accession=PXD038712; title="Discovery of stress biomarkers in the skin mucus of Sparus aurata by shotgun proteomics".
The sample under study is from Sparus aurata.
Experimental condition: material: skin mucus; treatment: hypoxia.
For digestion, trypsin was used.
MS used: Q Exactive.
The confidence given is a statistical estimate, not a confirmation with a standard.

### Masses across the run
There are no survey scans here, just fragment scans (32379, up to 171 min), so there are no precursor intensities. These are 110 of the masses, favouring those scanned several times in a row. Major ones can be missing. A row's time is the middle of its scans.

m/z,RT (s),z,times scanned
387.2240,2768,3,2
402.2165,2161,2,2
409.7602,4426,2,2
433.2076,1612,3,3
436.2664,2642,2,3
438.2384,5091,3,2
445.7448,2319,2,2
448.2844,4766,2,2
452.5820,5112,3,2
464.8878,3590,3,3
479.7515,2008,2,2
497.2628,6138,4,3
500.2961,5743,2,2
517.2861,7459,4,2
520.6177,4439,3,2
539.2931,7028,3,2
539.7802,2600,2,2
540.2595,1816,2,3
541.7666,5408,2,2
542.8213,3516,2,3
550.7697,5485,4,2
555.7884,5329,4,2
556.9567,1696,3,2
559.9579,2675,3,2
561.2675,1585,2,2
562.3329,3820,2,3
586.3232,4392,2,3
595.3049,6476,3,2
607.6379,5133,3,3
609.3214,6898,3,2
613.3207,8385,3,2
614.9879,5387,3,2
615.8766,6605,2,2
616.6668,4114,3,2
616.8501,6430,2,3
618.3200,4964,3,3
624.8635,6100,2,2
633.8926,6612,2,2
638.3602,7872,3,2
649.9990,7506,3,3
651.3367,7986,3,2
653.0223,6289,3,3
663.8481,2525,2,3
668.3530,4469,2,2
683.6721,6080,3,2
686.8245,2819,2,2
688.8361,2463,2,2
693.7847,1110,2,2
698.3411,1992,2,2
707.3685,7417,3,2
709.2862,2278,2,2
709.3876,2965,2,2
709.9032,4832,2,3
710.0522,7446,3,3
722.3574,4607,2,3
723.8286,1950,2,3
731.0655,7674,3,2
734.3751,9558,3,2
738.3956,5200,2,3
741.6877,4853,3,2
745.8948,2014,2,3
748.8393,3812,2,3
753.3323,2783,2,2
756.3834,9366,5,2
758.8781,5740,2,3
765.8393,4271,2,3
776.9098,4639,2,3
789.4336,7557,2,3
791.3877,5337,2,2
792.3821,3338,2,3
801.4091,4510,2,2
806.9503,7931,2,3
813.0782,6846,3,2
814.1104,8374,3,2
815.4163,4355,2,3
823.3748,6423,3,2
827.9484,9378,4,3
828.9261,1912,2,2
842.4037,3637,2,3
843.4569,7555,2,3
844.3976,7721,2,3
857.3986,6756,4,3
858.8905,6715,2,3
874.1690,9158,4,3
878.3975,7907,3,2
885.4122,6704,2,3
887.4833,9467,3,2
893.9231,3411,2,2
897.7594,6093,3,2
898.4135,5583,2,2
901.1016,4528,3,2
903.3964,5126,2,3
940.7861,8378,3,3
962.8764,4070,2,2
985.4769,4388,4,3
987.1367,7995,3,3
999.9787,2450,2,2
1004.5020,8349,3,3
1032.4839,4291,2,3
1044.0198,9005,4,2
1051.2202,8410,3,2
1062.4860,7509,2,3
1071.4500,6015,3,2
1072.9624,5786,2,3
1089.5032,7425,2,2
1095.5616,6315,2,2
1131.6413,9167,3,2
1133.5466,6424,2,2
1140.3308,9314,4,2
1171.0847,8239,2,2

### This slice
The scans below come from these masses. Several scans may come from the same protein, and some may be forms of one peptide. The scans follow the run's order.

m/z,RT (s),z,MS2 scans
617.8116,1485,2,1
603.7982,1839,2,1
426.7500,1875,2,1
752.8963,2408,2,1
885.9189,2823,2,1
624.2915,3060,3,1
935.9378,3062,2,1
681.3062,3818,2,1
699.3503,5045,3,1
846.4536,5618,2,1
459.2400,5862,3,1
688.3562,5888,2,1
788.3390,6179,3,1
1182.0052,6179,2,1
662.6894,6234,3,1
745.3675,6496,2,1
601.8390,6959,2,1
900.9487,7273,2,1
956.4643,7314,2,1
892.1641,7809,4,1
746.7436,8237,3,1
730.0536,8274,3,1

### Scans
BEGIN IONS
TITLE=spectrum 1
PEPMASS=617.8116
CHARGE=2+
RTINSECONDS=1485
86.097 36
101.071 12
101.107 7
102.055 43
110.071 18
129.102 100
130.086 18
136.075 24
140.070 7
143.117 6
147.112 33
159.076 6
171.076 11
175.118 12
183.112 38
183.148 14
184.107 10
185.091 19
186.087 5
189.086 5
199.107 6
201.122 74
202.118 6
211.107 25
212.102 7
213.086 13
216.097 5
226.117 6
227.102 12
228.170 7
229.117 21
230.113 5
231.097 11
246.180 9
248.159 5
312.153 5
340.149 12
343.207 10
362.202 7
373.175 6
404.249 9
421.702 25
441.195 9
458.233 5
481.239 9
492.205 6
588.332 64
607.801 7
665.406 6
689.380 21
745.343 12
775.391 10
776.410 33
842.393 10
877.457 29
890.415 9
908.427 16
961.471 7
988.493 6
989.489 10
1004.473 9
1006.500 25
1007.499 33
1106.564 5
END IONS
Annotation: 86.10 = immonium L/I, 101.11 = immonium K, 102.06 = a1, 129.10 = y1-H2O, 130.09 = y1-NH3, 147.11 = y1, 171.08 = internal-TS-H2O, 185.09 = internal-PS, 189.09 = internal-TS, 199.11 = internal-TP, 201.12 = a2, 211.11 = b2-H2O, 213.09 = internal-ET-H2O, 229.12 = b2, 231.10 = internal-ET, 340.15 = b3-H2O, 404.25 = y4, 441.20 = b4-H2O, 588.33 = y6, 689.38 = y7, 776.41 = y8, 877.46 = y9, 988.49 = y10-H2O, 1006.50 = y10
Match: EVETSTPSSGLK - very high
From: Filamin binding LIM protein 1 (FBLIM1, A0A671YM98)
Probable co-eluting peptide: KVVGC[+57.0215]SC[+57.0215]VVVK [z=2] - 228.17 = b2, 246.18 = y2, 890.42 = b8, 908.43 = y8, 989.49 = b9, 1007.50 = y9, 1106.56 = y10

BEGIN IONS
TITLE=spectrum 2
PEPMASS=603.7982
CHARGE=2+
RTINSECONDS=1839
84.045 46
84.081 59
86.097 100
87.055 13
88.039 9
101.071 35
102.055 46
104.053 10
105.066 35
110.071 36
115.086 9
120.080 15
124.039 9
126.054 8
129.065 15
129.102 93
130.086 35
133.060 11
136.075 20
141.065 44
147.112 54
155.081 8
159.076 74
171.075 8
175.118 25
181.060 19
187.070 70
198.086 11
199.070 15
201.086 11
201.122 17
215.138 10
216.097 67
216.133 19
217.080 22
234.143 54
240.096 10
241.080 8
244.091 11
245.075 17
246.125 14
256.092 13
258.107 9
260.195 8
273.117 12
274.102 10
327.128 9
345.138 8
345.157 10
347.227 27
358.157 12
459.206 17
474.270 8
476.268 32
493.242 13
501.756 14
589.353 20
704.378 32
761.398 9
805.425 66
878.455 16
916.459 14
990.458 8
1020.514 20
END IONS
Annotation: 84.05 = immonium E-H2O, 84.08 = immonium K-NH3, 86.10 = immonium L/I, 88.04 = immonium D, 101.07 = immonium Q, 102.06 = immonium E, 129.10 = y1-H2O, 130.09 = y1-NH3, 147.11 = y1, 159.08 = a2, 187.07 = b2, 198.09 = internal-SQ-H2O, 199.07 = internal-ES-H2O, 201.12 = internal-IS, 216.10 = internal-SQ, 216.13 = y2-H2O, 217.08 = internal-ES, 234.14 = y2, 256.09 = b3-H2O, 274.10 = b3, 327.13 = internal-ESQ-H2O, 345.14 = internal-ESQ, 347.23 = y3, 358.16 = internal-DIE, 459.21 = internal-TDIE, 476.27 = y4, 501.76 = y9-H2O++, 589.35 = y5, 704.38 = y6, 805.43 = y7, 916.46 = y8-NH3, 1020.51 = y9
Match: GESQTDIEISK - very high
From: T-complex protein 1 subunit gamma (CCT3, A0A671URF2)

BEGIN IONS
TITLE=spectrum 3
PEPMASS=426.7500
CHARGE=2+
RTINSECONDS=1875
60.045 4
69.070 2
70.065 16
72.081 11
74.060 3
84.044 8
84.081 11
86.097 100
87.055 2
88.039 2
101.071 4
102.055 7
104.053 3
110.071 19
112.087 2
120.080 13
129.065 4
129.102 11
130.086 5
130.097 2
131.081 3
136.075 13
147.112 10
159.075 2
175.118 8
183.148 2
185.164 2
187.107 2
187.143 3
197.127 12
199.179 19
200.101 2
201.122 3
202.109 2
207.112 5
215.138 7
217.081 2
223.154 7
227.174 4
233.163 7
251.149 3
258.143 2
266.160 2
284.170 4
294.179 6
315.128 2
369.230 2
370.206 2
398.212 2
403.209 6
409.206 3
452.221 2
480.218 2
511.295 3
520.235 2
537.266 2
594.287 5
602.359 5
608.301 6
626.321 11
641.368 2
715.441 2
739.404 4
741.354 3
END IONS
Annotation: 84.08 = immonium K-NH3, 86.10 = immonium L/I, 87.06 = immonium N, 88.04 = immonium D, 110.07 = immonium H, 129.10 = y1-H2O, 130.09 = y1-NH3, 147.11 = y1, 199.18 = a2, 227.17 = b2, 266.16 = y2-H2O, 284.17 = y2, 370.21 = y6++, 398.21 = y3, 480.22 = internal-DLNH, 511.30 = y4, 626.32 = y5, 739.40 = y6
Match: LLDLNHK - very high
From: Protein-glutamine gamma-glutamyltransferase 2 (A0A671URP0)

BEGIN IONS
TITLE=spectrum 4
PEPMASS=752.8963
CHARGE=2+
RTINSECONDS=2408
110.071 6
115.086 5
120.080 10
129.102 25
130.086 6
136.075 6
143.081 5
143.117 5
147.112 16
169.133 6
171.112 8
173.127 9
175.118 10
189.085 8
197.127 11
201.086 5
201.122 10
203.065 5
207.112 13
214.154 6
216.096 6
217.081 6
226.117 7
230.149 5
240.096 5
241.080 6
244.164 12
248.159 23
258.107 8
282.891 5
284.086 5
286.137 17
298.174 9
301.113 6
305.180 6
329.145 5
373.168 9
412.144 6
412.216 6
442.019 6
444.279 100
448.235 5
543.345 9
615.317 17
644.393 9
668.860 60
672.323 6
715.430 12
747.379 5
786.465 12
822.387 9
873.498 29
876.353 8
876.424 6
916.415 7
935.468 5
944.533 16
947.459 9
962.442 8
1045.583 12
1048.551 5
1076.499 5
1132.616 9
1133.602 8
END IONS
Annotation: 115.09 = internal-AA-CO, 129.10 = y1-H2O, 130.09 = y1-NH3, 143.08 = internal-AA, 143.12 = a2, 147.11 = y1, 169.13 = internal-VP-CO, 171.11 = b2, 173.13 = internal-TV-CO, 189.09 = internal-ST, 197.13 = internal-VP, 201.12 = internal-TV, 203.07 = internal-DS, 230.15 = y2-H2O, 248.16 = y2, 286.14 = b3, 298.17 = internal-TVP, 373.17 = b4, 444.28 = y4, 543.35 = y5, 644.39 = y6, 715.43 = y7, 786.47 = y8, 873.50 = y9, 944.53 = y10, 962.44 = b11, 1045.58 = y11, 1132.62 = y12
Match: LGDSSTASAATVPVTK - very high
From: Ubiquitin carboxyl-terminal hydrolase 48 (USP48, A0A671WD69)

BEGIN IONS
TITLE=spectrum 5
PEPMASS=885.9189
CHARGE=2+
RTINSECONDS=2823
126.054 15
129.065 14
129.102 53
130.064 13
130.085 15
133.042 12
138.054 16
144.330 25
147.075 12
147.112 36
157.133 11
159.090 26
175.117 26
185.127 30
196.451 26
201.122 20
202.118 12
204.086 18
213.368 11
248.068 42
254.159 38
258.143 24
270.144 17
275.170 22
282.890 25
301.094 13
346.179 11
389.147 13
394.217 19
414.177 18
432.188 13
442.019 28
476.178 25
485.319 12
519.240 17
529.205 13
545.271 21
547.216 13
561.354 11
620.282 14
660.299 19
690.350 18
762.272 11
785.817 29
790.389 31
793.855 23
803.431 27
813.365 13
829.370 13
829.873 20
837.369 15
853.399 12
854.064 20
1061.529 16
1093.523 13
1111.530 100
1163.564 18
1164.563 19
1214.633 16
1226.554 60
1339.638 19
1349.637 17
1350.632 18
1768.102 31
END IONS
Annotation: 129.10 = y1-H2O, 130.09 = y1-NH3, 133.04 = immonium C(cam), 147.11 = y1, 157.13 = a2, 185.13 = b2, 258.14 = y2-NH3, 275.17 = y2, 389.15 = internal-C[+57.0215]ID, 414.18 = b4-H2O, 432.19 = b4, 476.18 = internal-SC[+57.0215]ID, 519.24 = y4, 545.27 = b5, 620.28 = y5, 660.30 = b6, 790.39 = y7, 793.86 = y14++, 829.37 = y15++, 829.87 = y15++ isotope, 1093.52 = y10-H2O, 1111.53 = y10, 1226.55 = y11, 1339.64 = y12
Match: IASC[+57.0215]IDPSHGLTDEQK - very high
From: Isobutyryl-CoA dehydrogenase, mitochondrial (ACAD8, A0A671WP00)

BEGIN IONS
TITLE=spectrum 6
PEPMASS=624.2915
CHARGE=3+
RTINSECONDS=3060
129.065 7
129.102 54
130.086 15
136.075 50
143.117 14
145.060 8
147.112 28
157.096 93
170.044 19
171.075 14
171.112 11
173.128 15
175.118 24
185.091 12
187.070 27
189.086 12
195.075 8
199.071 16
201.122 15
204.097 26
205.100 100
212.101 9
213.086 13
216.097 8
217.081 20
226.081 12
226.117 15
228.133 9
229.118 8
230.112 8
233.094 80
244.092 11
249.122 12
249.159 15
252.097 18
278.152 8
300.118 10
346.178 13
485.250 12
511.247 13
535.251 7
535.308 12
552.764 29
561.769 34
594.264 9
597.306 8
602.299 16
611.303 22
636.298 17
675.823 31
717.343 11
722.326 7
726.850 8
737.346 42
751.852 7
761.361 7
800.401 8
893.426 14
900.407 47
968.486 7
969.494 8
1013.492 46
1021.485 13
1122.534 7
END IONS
Annotation: 187.07 = y2-NH3, 204.10 = y2, 511.25 = b9++, 552.76 = b10-H2O++, 561.77 = b10++, 602.30 = b11-H2O++, 611.30 = b11++, 675.82 = b12++, 717.34 = b13-H2O++, 893.43 = b8, 1021.49 = b9, 1122.53 = b10
Match: GNKPEHMVQTVETSENA - high
From: UDP-N-acetylglucosamine--peptide N-acetylglucosaminyltransferase 110 kDa subunit (OGT, A0A671W747)

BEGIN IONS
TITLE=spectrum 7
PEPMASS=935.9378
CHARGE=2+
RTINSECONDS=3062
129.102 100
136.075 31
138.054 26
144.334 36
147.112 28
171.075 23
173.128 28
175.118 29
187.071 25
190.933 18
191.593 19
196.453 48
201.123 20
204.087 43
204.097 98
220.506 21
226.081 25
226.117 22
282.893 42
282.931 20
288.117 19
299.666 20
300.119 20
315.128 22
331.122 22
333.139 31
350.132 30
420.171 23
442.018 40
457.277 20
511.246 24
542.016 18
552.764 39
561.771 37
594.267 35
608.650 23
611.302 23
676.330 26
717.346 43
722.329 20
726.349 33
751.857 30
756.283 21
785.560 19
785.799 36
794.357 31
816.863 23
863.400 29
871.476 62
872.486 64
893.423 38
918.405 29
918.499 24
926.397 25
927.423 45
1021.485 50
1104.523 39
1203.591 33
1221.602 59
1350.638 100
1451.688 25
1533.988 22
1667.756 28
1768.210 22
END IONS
Same neutral mass as scan 6, at another charge and at about the same time. The peaks in common include scan 6's b8, b9, b9++, b10++, b11++ and y2.
Annotation: 187.07 = y2-NH3, 204.10 = y2, 315.13 = y3-H2O, 331.12 = internal-SEN, 333.14 = y3, 420.17 = y4, 511.25 = b9++, 552.76 = b10-H2O++, 561.77 = b10++, 594.27 = internal-PEHMV, 611.30 = b11++, 717.35 = b13-H2O++, 722.33 = internal-PEHMVQ, 726.35 = b13++, 794.36 = b7, 893.42 = b8, 927.42 = prec-NH3++, 1021.49 = b9, 1104.52 = b10-H2O, 1203.59 = b11-H2O, 1221.60 = b11, 1350.64 = b12, 1451.69 = b13, 1667.76 = b15
Match: GNKPEHMVQTVETSENA - very high
From: UDP-N-acetylglucosamine--peptide N-acetylglucosaminyltransferase 110 kDa subunit (OGT, A0A671W747)

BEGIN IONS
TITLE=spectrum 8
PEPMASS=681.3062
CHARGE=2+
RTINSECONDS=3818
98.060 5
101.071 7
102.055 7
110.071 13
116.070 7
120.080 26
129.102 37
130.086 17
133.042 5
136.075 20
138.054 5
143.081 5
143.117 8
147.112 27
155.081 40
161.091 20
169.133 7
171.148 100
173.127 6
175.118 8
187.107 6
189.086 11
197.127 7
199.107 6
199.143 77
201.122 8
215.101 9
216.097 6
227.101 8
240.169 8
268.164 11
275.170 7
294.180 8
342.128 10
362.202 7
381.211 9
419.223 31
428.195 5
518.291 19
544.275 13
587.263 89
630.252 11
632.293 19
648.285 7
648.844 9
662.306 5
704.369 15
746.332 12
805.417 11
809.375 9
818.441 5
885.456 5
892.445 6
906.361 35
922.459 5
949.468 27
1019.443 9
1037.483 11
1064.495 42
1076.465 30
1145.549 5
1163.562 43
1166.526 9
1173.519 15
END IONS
Annotation: 120.08 = immonium F, 129.10 = y1-H2O, 130.09 = y1-NH3, 133.04 = immonium C(cam), 136.08 = immonium Y, 147.11 = y1, 161.09 = a2, 189.09 = b2, 268.16 = internal-PGI, 294.18 = y2, 381.21 = y3, 428.20 = internal-PGIC[+57.0215], 544.28 = y4, 587.26 = y10++, 630.25 = internal-PGIC[+57.0215]SD, 746.33 = y6, 906.36 = y7, 1019.44 = y8, 1076.47 = y9, 1173.52 = y10
Match: TSPGIC[+57.0215]SDYSFK - very high
From: ST14 transmembrane serine protease matriptase (st14, A0A671TUD1)
Probable co-eluting peptide: VVVDGSTWVGSGAK [z=2] - 199.14 = b2, 275.17 = y3, 362.20 = y4, 419.22 = y5, 518.29 = y6, 704.37 = y7, 805.42 = y8, 892.45 = y9, 949.47 = y10, 1064.50 = y11, 1163.56 = y12

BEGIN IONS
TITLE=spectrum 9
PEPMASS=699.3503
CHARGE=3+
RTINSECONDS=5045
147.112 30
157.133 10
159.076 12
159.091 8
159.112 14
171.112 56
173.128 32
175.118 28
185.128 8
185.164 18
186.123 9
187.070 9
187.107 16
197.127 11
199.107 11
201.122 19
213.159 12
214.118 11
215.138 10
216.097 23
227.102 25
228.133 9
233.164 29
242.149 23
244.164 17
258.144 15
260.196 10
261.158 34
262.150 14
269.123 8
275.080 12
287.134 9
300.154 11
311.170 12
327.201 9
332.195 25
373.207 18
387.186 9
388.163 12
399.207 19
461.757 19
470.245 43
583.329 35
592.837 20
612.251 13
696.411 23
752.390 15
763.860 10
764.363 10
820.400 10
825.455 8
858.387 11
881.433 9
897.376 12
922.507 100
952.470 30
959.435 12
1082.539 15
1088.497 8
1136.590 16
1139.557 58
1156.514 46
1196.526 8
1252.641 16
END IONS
Annotation: 157.13 = internal-IA-CO, 159.08 = internal-AS, 171.11 = b2, 175.12 = y1, 185.13 = internal-IA, 199.11 = internal-PE-CO, 216.10 = internal-SQ, 227.10 = internal-PE, 228.13 = internal-LN, 242.15 = b3, 262.15 = y2, 269.12 = internal-ASQ-H2O, 275.08 = internal-NC[+57.0215], 287.13 = internal-ASQ, 311.17 = b4-H2O, 388.16 = internal-LNC[+57.0215], 399.21 = y3, 461.76 = y8++, 470.25 = y4, 583.33 = y5, 696.41 = y6, 763.86 = y13++, 764.36 = y13++ isotope, 820.40 = y14++, 825.46 = y7, 922.51 = y8, 1082.54 = y9, 1139.56 = y10, 1156.51 = b11-H2O, 1252.64 = y11
Match: VAASQLNC[+57.0215]LGC[+57.0215]PELIAHSR - very high
From: UDP-N-acetylglucosamine--peptide N-acetylglucosaminyltransferase 110 kDa subunit (OGT, A0A671W747)

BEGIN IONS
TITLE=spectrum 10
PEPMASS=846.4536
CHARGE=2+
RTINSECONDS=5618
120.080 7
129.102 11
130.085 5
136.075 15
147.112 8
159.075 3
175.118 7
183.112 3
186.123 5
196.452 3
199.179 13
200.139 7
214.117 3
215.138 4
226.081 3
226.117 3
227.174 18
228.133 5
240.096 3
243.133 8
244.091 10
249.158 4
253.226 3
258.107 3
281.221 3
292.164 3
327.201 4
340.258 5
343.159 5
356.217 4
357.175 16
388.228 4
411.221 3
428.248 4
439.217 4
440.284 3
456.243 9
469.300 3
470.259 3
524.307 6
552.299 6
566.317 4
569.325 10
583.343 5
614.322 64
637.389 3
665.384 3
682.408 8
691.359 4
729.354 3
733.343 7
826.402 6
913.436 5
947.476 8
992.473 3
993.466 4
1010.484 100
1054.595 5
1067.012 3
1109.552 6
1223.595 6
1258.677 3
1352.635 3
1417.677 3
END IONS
Annotation: 175.12 = y1, 186.12 = internal-NV-CO, 199.18 = a2, 214.12 = internal-NV, 215.14 = internal-LE-CO, 226.08 = internal-EN-H2O, 227.17 = b2, 243.13 = internal-LE, 244.09 = internal-EN, 340.26 = b3, 343.16 = internal-ENV, 356.22 = internal-ILE, 357.18 = internal-LEN, 388.23 = y3, 456.24 = internal-LENV, 469.30 = b4, 470.26 = internal-ILEN, 566.32 = b5-NH3, 583.34 = b5, 614.32 = y5, 665.38 = b6-NH3, 682.41 = b6, 729.35 = y6, 826.40 = y7, 913.44 = y8, 992.47 = y9-H2O, 993.47 = y9-NH3, 1010.48 = y9, 1109.55 = y10, 1223.60 = y11, 1352.64 = y12
Match: LILENVPSPDPEVNR - very high
From: N-alpha-acetyltransferase 35, NatC auxiliary subunit (NAA35, A0A671VDY5)

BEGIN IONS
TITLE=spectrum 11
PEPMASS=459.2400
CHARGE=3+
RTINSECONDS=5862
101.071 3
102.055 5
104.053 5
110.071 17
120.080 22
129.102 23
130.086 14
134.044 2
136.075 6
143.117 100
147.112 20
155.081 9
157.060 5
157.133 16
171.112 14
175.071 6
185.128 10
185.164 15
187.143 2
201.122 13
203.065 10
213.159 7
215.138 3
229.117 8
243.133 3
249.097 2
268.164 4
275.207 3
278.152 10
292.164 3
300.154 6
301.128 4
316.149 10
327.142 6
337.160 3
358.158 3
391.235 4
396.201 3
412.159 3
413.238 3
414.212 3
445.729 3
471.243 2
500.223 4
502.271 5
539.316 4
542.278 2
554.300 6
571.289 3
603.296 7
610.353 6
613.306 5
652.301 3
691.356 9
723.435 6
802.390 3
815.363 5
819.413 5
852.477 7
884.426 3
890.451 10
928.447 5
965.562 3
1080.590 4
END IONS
Annotation: 101.07 = immonium Q, 104.05 = immonium M, 110.07 = immonium H, 129.10 = y1-H2O, 130.09 = y1-NH3, 136.08 = immonium Y, 143.12 = a2, 147.11 = y1, 157.13 = internal-LA-CO, 171.11 = b2, 175.07 = internal-SD-CO, 185.13 = internal-LA, 201.12 = internal-IS, 203.07 = internal-SD, 229.12 = internal-DL, 278.15 = y2, 300.15 = internal-DLA, 301.13 = internal-HY, 316.15 = internal-ISD, 337.16 = internal-AQH, 391.24 = y3, 414.21 = internal-HYL, 445.73 = y7++, 500.22 = internal-AQHY, 502.27 = y8++, 554.30 = y4, 603.30 = y10++, 691.36 = y5, 802.39 = y6-NH3, 819.41 = y6, 890.45 = y7
Match: GISDLAQHYLMK - very high
From: T-complex protein 1 subunit gamma (CCT3, A0A671URF2)

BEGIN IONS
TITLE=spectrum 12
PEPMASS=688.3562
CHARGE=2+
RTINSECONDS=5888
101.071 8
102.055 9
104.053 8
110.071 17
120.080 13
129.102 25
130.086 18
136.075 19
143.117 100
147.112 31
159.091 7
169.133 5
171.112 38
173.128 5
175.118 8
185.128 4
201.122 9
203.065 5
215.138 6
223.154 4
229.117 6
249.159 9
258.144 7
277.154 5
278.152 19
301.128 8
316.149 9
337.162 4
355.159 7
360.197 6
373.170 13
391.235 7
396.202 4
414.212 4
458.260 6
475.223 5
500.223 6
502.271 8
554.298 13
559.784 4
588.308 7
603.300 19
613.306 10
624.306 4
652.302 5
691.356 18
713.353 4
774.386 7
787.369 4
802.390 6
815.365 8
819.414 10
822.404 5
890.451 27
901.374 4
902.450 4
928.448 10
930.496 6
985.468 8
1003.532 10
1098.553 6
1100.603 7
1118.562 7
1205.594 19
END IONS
Same neutral mass as scan 11, at another charge and at about the same time. Recurring here: that scan's y2, y3, y4, y5, y6, y7, y8++ and y10++.
Annotation: 101.07 = immonium Q, 104.05 = immonium M, 110.07 = immonium H, 129.10 = y1-H2O, 130.09 = y1-NH3, 136.08 = immonium Y, 143.12 = a2, 147.11 = y1, 171.11 = b2, 173.13 = internal-IS-CO, 185.13 = internal-LA, 201.12 = internal-IS, 203.07 = internal-SD, 229.12 = internal-DL, 249.16 = internal-YL-CO, 258.14 = b3, 277.15 = internal-YL, 278.15 = y2, 301.13 = internal-HY, 316.15 = internal-ISD, 337.16 = internal-AQH, 355.16 = b4-H2O, 373.17 = b4, 391.24 = y3, 414.21 = internal-HYL, 500.22 = internal-AQHY, 502.27 = y8++, 554.30 = y4, 559.78 = y9++, 603.30 = y10++, 691.36 = y5, 802.39 = y6-NH3, 819.41 = y6, 822.40 = b8, 890.45 = y7, 985.47 = b9, 1003.53 = y8, 1098.55 = b10, 1118.56 = y9, 1205.59 = y10
Match: GISDLAQHYLMK - very high
From: T-complex protein 1 subunit gamma (CCT3, A0A671URF2)

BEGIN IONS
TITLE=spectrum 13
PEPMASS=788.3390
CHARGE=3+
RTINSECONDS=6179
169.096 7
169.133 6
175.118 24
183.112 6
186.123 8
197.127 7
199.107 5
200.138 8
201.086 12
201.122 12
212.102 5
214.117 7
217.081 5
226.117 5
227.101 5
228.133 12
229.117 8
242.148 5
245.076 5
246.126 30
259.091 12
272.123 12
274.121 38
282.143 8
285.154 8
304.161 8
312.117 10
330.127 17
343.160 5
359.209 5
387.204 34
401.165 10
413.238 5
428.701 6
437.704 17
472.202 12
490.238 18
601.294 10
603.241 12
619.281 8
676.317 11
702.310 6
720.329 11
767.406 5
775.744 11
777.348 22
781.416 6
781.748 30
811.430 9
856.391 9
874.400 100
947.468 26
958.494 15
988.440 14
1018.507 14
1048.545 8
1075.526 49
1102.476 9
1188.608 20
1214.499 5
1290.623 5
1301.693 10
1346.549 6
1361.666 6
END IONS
Annotation: 175.12 = y1, 272.12 = b3, 304.16 = y2, 312.12 = internal-AEE-H2O, 330.13 = internal-AEE, 401.17 = b4, 428.70 = y7-H2O++, 437.70 = y7++, 472.20 = b5, 490.24 = y3, 603.24 = b6, 619.28 = y4, 702.31 = b7, 720.33 = y5, 777.35 = y6, 856.39 = y7-H2O, 874.40 = y7, 988.44 = y8, 1102.48 = y9, 1214.50 = y10-NH3, 1346.55 = y11
Match: AAEEAMVSDLDENNPGTEWER - very high
From: Clathrin light chain (CLTA, A0A671V0X9)

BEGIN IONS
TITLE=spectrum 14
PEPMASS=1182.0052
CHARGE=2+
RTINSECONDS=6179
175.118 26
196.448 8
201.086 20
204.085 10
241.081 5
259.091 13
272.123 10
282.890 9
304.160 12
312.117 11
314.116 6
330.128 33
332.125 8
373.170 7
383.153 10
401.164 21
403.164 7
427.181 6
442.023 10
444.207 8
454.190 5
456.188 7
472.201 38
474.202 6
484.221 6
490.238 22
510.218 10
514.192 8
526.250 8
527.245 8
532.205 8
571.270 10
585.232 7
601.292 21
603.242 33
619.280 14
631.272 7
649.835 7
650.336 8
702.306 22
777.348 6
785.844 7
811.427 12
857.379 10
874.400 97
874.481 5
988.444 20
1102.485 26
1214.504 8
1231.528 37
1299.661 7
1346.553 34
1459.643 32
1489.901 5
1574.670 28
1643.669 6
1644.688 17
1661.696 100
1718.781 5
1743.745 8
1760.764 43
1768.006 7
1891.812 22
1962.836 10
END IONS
The same neutral mass as scan 13, in a different charge state and at about the same time. Recurring here: scan 13's y2, y3, y4, y6, y7, y8, y9 and y11.
Annotation: 175.12 = y1, 201.09 = internal-AE, 241.08 = internal-EE-H2O, 259.09 = internal-EE, 272.12 = b3, 304.16 = y2, 312.12 = internal-AEE-H2O, 314.12 = internal-EAM-H2O, 330.13 = internal-AEE, 332.13 = internal-EAM, 373.17 = a4, 383.15 = b4-H2O, 401.16 = b4, 444.21 = a5, 454.19 = b5-H2O, 472.20 = b5, 490.24 = y3, 585.23 = b6-H2O, 603.24 = b6, 619.28 = y4, 702.31 = b7, 777.35 = y6, 857.38 = y7-NH3, 874.40 = y7, 988.44 = y8, 1102.49 = y9, 1214.50 = y10-NH3, 1231.53 = y10, 1346.55 = y11, 1459.64 = y12, 1574.67 = y13, 1643.67 = b16, 1661.70 = y14, 1743.75 = y15-NH3, 1760.76 = y15, 1891.81 = y16, 1962.84 = y17
Match: AAEEAMVSDLDENNPGTEWER - very high
From: Clathrin light chain (CLTA, A0A671V0X9)

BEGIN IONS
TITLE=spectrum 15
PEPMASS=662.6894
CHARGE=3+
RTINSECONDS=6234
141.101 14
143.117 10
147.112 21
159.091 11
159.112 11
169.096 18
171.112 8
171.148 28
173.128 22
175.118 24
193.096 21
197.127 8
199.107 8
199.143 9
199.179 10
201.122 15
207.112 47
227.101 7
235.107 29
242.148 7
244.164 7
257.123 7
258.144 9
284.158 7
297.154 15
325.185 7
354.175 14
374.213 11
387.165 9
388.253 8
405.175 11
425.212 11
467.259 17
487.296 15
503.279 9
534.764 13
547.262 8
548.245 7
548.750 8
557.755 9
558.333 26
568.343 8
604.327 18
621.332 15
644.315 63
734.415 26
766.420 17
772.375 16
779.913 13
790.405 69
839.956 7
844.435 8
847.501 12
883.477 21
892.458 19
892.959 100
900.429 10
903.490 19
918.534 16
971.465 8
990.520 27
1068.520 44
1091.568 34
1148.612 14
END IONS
Annotation: 141.10 = a2, 169.10 = b2, 175.12 = y1, 257.12 = internal-AGQ, 297.15 = internal-PAQ, 354.18 = b4, 425.21 = internal-PAQQ, 467.26 = b5, 534.76 = y10++, 547.26 = y5, 621.33 = b7, 644.32 = y6, 734.42 = b8, 772.38 = y7, 847.50 = b9, 900.43 = y8, 918.53 = b10, 971.47 = y9, 1068.52 = y10
Match: PAGQLPGLLAPAQQPSGPMR - very high
From: RNA helicase (ddx61, A0A671WIK5)

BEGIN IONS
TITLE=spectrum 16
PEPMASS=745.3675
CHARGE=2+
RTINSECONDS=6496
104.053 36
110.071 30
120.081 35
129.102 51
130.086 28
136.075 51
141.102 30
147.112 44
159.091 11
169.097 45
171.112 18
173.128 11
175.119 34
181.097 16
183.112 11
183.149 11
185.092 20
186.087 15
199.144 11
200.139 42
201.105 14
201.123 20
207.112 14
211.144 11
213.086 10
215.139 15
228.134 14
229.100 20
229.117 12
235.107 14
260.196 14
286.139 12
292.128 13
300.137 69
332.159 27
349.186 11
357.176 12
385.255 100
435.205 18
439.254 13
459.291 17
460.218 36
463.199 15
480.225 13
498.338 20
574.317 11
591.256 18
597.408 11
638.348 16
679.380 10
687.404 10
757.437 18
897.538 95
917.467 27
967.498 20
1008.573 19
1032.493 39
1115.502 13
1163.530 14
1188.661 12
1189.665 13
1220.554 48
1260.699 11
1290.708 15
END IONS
Annotation: 104.05 = immonium M, 171.11 = b2, 175.12 = y1, 385.26 = y3, 498.34 = y4, 597.41 = y5, 757.44 = y6, 917.47 = y7, 1032.49 = y8, 1163.53 = y9, 1220.55 = y10
Match: LGVGMDC[+57.0215]C[+57.0215]VIPLR - very high
From: selenide, water dikinase (SEPHS2, A0A671TV49)
Probable co-eluting peptide: MPAYQPLLDQAIK [z=2] - 147.11 = y1, 229.10 = b2, 260.20 = y2, 300.14 = b3, 459.29 = y4, 463.20 = b4, 574.32 = y5, 591.26 = b5, 687.40 = y6, 897.54 = y8, 1188.66 = y10

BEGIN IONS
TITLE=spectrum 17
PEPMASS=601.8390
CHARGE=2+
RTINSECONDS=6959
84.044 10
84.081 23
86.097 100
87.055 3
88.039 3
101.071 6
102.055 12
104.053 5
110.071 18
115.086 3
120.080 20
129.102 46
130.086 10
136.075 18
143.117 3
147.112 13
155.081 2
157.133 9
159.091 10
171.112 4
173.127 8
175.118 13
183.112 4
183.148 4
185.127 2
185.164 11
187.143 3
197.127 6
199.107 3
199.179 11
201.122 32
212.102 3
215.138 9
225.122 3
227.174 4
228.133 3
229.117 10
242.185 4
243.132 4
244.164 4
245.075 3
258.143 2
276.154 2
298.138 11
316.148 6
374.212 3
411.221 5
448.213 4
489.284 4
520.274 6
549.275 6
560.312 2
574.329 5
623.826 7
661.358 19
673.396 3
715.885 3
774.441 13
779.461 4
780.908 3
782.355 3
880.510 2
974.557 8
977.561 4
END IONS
Annotation: 84.04 = immonium Q-NH3, 86.10 = immonium L/I, 88.04 = a1, 101.07 = immonium Q, 175.12 = y1, 201.12 = a2, 229.12 = b2, 298.14 = b3-H2O, 316.15 = b3, 374.21 = y3, 411.22 = b4-H2O, 574.33 = y5, 661.36 = y6, 774.44 = y7, 974.56 = y9
Match: DISLLSSIAQR - very high
From: Methyltransferase-like 26 (mettl26, A0A671UBV8)

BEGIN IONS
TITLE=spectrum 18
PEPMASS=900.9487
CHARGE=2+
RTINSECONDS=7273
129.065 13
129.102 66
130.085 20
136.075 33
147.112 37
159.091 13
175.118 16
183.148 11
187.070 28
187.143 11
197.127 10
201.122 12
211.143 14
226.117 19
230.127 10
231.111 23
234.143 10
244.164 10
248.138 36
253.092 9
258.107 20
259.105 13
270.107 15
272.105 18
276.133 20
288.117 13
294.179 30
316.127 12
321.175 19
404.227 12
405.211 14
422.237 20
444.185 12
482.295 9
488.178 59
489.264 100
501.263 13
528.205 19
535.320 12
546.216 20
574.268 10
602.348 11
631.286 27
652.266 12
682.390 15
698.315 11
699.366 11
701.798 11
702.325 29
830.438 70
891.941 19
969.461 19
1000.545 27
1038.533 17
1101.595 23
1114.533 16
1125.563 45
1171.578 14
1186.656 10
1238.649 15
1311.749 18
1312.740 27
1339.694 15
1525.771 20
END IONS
Annotation: 129.10 = y1-H2O, 130.09 = y1-NH3, 147.11 = y1, 248.14 = a2, 259.11 = b2-NH3, 270.11 = internal-GET-H2O, 276.13 = b2, 288.12 = internal-GET, 294.18 = y2, 316.13 = b3-NH3, 404.23 = y3-H2O, 405.21 = y3-NH3, 422.24 = y3, 444.19 = b4-H2O, 535.32 = y4, 546.22 = b5-NH3, 682.39 = y5, 891.94 = prec-H2O++, 1038.53 = y8, 1125.56 = y9, 1238.65 = y10, 1339.69 = y11, 1525.77 = y13
Match: QFGETLSNNQFLQFK - very high
From: Isobutyryl-CoA dehydrogenase, mitochondrial (ACAD8, A0A671WP00)

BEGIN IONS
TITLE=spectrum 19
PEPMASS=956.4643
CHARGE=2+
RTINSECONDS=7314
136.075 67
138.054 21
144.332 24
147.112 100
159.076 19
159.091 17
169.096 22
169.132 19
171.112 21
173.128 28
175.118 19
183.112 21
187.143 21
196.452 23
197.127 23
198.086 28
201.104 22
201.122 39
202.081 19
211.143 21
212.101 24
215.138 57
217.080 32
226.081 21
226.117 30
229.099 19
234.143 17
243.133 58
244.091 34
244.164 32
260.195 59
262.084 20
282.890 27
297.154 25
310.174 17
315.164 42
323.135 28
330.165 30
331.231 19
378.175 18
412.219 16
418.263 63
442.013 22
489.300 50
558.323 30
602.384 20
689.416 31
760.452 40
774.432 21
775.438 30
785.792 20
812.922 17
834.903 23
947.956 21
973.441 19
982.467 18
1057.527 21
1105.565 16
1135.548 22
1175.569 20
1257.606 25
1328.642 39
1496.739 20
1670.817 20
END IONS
Annotation: 136.08 = immonium Y, 147.11 = y1, 226.08 = b2-NH3, 310.17 = y2, 323.14 = b3-NH3, 947.96 = prec-NH3++, 1057.53 = y9, 1257.61 = y11, 1328.64 = y12
Match: QNPMLAEAYSNLGNVYK - high
From: UDP-N-acetylglucosamine--peptide N-acetylglucosaminyltransferase 110 kDa subunit (OGT, A0A671W747)

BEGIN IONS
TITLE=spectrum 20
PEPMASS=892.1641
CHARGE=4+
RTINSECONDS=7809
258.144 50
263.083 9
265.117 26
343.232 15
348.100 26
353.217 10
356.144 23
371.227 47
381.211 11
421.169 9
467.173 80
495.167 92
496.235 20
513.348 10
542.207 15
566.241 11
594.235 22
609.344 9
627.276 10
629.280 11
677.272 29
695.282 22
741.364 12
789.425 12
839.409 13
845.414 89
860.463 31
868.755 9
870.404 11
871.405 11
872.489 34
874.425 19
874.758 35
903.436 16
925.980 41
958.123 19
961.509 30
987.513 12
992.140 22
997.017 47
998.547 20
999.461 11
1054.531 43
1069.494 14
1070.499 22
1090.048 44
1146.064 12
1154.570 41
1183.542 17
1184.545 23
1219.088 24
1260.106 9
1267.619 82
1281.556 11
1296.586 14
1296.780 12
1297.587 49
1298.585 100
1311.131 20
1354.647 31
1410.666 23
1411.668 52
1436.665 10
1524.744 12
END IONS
Annotation: 263.08 = a2, 265.12 = internal-TY, 348.10 = b3, 356.14 = internal-PEE, 467.17 = a4, 495.17 = b4, 542.21 = internal-PEEAD, 566.24 = a5, 594.24 = b5, 677.27 = b6-H2O, 695.28 = b6, 789.43 = y14++, 845.41 = y24+++, 860.46 = y16++, 872.49 = y8, 874.43 = y25+++, 874.76 = y25+++ isotope, 903.44 = y26+++, 925.98 = y17++, 987.51 = y9, 997.02 = y19++, 1054.53 = y20++, 1090.05 = y21++, 1146.06 = y22-NH3++, 1154.57 = y22++, 1219.09 = y23++, 1267.62 = y24++, 1281.56 = b24-NH3++, 1311.13 = y25++, 1354.65 = y26++
Match: C[+39.9949]FGFVTYSSPEEADAAMAARPHTVDGNAVEVKR - moderate
From: Heterogeneous nuclear ribonucleoprotein A0 (HNRNPA0, A0A671YDI5), if the peptide is right

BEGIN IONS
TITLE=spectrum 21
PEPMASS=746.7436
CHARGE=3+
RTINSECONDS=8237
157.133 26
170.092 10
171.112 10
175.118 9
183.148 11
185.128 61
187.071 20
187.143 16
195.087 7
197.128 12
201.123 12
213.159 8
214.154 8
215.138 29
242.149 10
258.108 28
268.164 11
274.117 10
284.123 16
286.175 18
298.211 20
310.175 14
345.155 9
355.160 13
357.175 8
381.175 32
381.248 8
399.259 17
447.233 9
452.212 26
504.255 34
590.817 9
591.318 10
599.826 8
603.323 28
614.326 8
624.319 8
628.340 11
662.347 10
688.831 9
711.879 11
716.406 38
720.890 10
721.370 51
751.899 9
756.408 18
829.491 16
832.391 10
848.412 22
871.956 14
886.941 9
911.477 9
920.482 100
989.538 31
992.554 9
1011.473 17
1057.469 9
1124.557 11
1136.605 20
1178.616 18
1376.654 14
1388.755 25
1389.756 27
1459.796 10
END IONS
Annotation: 157.13 = a2, 171.11 = internal-IG, 185.13 = b2, 187.07 = internal-AD, 187.14 = internal-LT-CO, 195.09 = internal-GH, 197.13 = internal-LT-H2O, 213.16 = internal-LV, 215.14 = internal-LT, 258.11 = internal-ADA, 268.16 = internal-PIG, 284.12 = internal-PAD, 286.18 = internal-ALT, 298.21 = b3, 310.18 = y2, 355.16 = internal-PADA, 381.18 = internal-PPAD, 381.25 = b4-H2O, 399.26 = b4, 447.23 = y3, 452.21 = internal-PPADA, 504.26 = y4, 603.32 = y5, 716.41 = y6, 829.49 = y7, 871.96 = y16++, 911.48 = y17-H2O++, 920.48 = y17++, 992.55 = y8, 1178.62 = y10, 1388.76 = y12, 1389.76 = y12 isotope, 1459.80 = y13
Match: LALTPPADAPIGEYILVGHYK - very high
From: Protein-glutamine gamma-glutamyltransferase 2 (A0A671URP0)

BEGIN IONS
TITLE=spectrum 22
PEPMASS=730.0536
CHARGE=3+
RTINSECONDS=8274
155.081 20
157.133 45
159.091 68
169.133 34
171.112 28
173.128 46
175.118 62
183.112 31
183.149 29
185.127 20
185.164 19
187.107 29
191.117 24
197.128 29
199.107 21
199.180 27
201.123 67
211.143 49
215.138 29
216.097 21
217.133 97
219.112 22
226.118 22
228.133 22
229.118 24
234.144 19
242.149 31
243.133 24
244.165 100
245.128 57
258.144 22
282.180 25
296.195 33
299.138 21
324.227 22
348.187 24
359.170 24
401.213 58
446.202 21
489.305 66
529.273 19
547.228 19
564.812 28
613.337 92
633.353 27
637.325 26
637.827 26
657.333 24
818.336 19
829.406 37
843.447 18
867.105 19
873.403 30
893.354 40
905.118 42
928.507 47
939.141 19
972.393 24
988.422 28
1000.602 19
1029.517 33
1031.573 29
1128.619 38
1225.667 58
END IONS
Annotation: 191.12 = a2, 219.11 = b2, 564.81 = y9++, 613.34 = y10++, 1031.57 = y8, 1128.62 = y9, 1225.67 = y10
Match: FAPFNSVVTPPPVHYIQFK - low
From: N-alpha-acetyltransferase 35, NatC auxiliary subunit (NAA35, A0A671VDY5), if the peptide is right

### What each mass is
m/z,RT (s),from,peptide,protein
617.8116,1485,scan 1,EVETSTPSSGLK,FBLIM1
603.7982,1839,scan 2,GESQTDIEISK,CCT3
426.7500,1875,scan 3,LLDLNHK,Protein-glutamine gamma-glutamyltransferase 2 (A0A671URP0)
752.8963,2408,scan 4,LGDSSTASAATVPVTK,USP48
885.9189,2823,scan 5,IASC[+57.0215]IDPSHGLTDEQK,ACAD8
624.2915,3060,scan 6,GNKPEHMVQTVETSENA,OGT
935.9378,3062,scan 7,GNKPEHMVQTVETSENA,OGT
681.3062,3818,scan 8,TSPGIC[+57.0215]SDYSFK,st14
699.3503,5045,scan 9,VAASQLNC[+57.0215]LGC[+57.0215]PELIAHSR,OGT
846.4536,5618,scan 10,LILENVPSPDPEVNR,NAA35
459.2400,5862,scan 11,GISDLAQHYLMK,CCT3
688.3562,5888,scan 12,GISDLAQHYLMK,CCT3
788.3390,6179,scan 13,AAEEAMVSDLDENNPGTEWER,CLTA
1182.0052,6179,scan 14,AAEEAMVSDLDENNPGTEWER,CLTA
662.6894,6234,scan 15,PAGQLPGLLAPAQQPSGPMR,ddx61
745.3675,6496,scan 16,LGVGMDC[+57.0215]C[+57.0215]VIPLR,SEPHS2
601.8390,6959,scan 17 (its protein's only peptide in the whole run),DISLLSSIAQR,mettl26 (rests on one peptide)
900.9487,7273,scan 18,QFGETLSNNQFLQFK,ACAD8
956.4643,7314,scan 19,QNPMLAEAYSNLGNVYK,OGT
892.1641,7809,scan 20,C[+39.9949]FGFVTYSSPEEADAAMAARPHTVDGNAVEVKR (uncertain),"HNRNPA0, if the peptide is right"
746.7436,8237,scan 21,LALTPPADAPIGEYILVGHYK,Protein-glutamine gamma-glutamyltransferase 2 (A0A671URP0)
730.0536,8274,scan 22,FAPFNSVVTPPPVHYIQFK (uncertain),"NAA35, if the peptide is right"

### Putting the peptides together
- Scans 2, 11 and 12: 2 peptides of T-complex protein 1 subunit gamma (CCT3, A0A671URF2). These scans cover residues 249-259 and 294-305 of its 540 residues.
- Scans 3 and 21: 2 peptides of Protein-glutamine gamma-glutamyltransferase 2 (A0A671URP0). These scans cover residues 111-131 and 201-207 of its 460 residues.
- Scans 5 and 18: 2 peptides of Isobutyryl-CoA dehydrogenase, mitochondrial (ACAD8, A0A671WP00). These scans cover residues 34-49 and 307-321 of its 419 residues.
- Scans 6, 7, 9 and 19: 3 peptides of UDP-N-acetylglucosamine--peptide N-acetylglucosaminyltransferase 110 kDa subunit (OGT, A0A671W747). These scans cover residues 99-115, 986-1004 and 1061-1077 of its 1077 residues.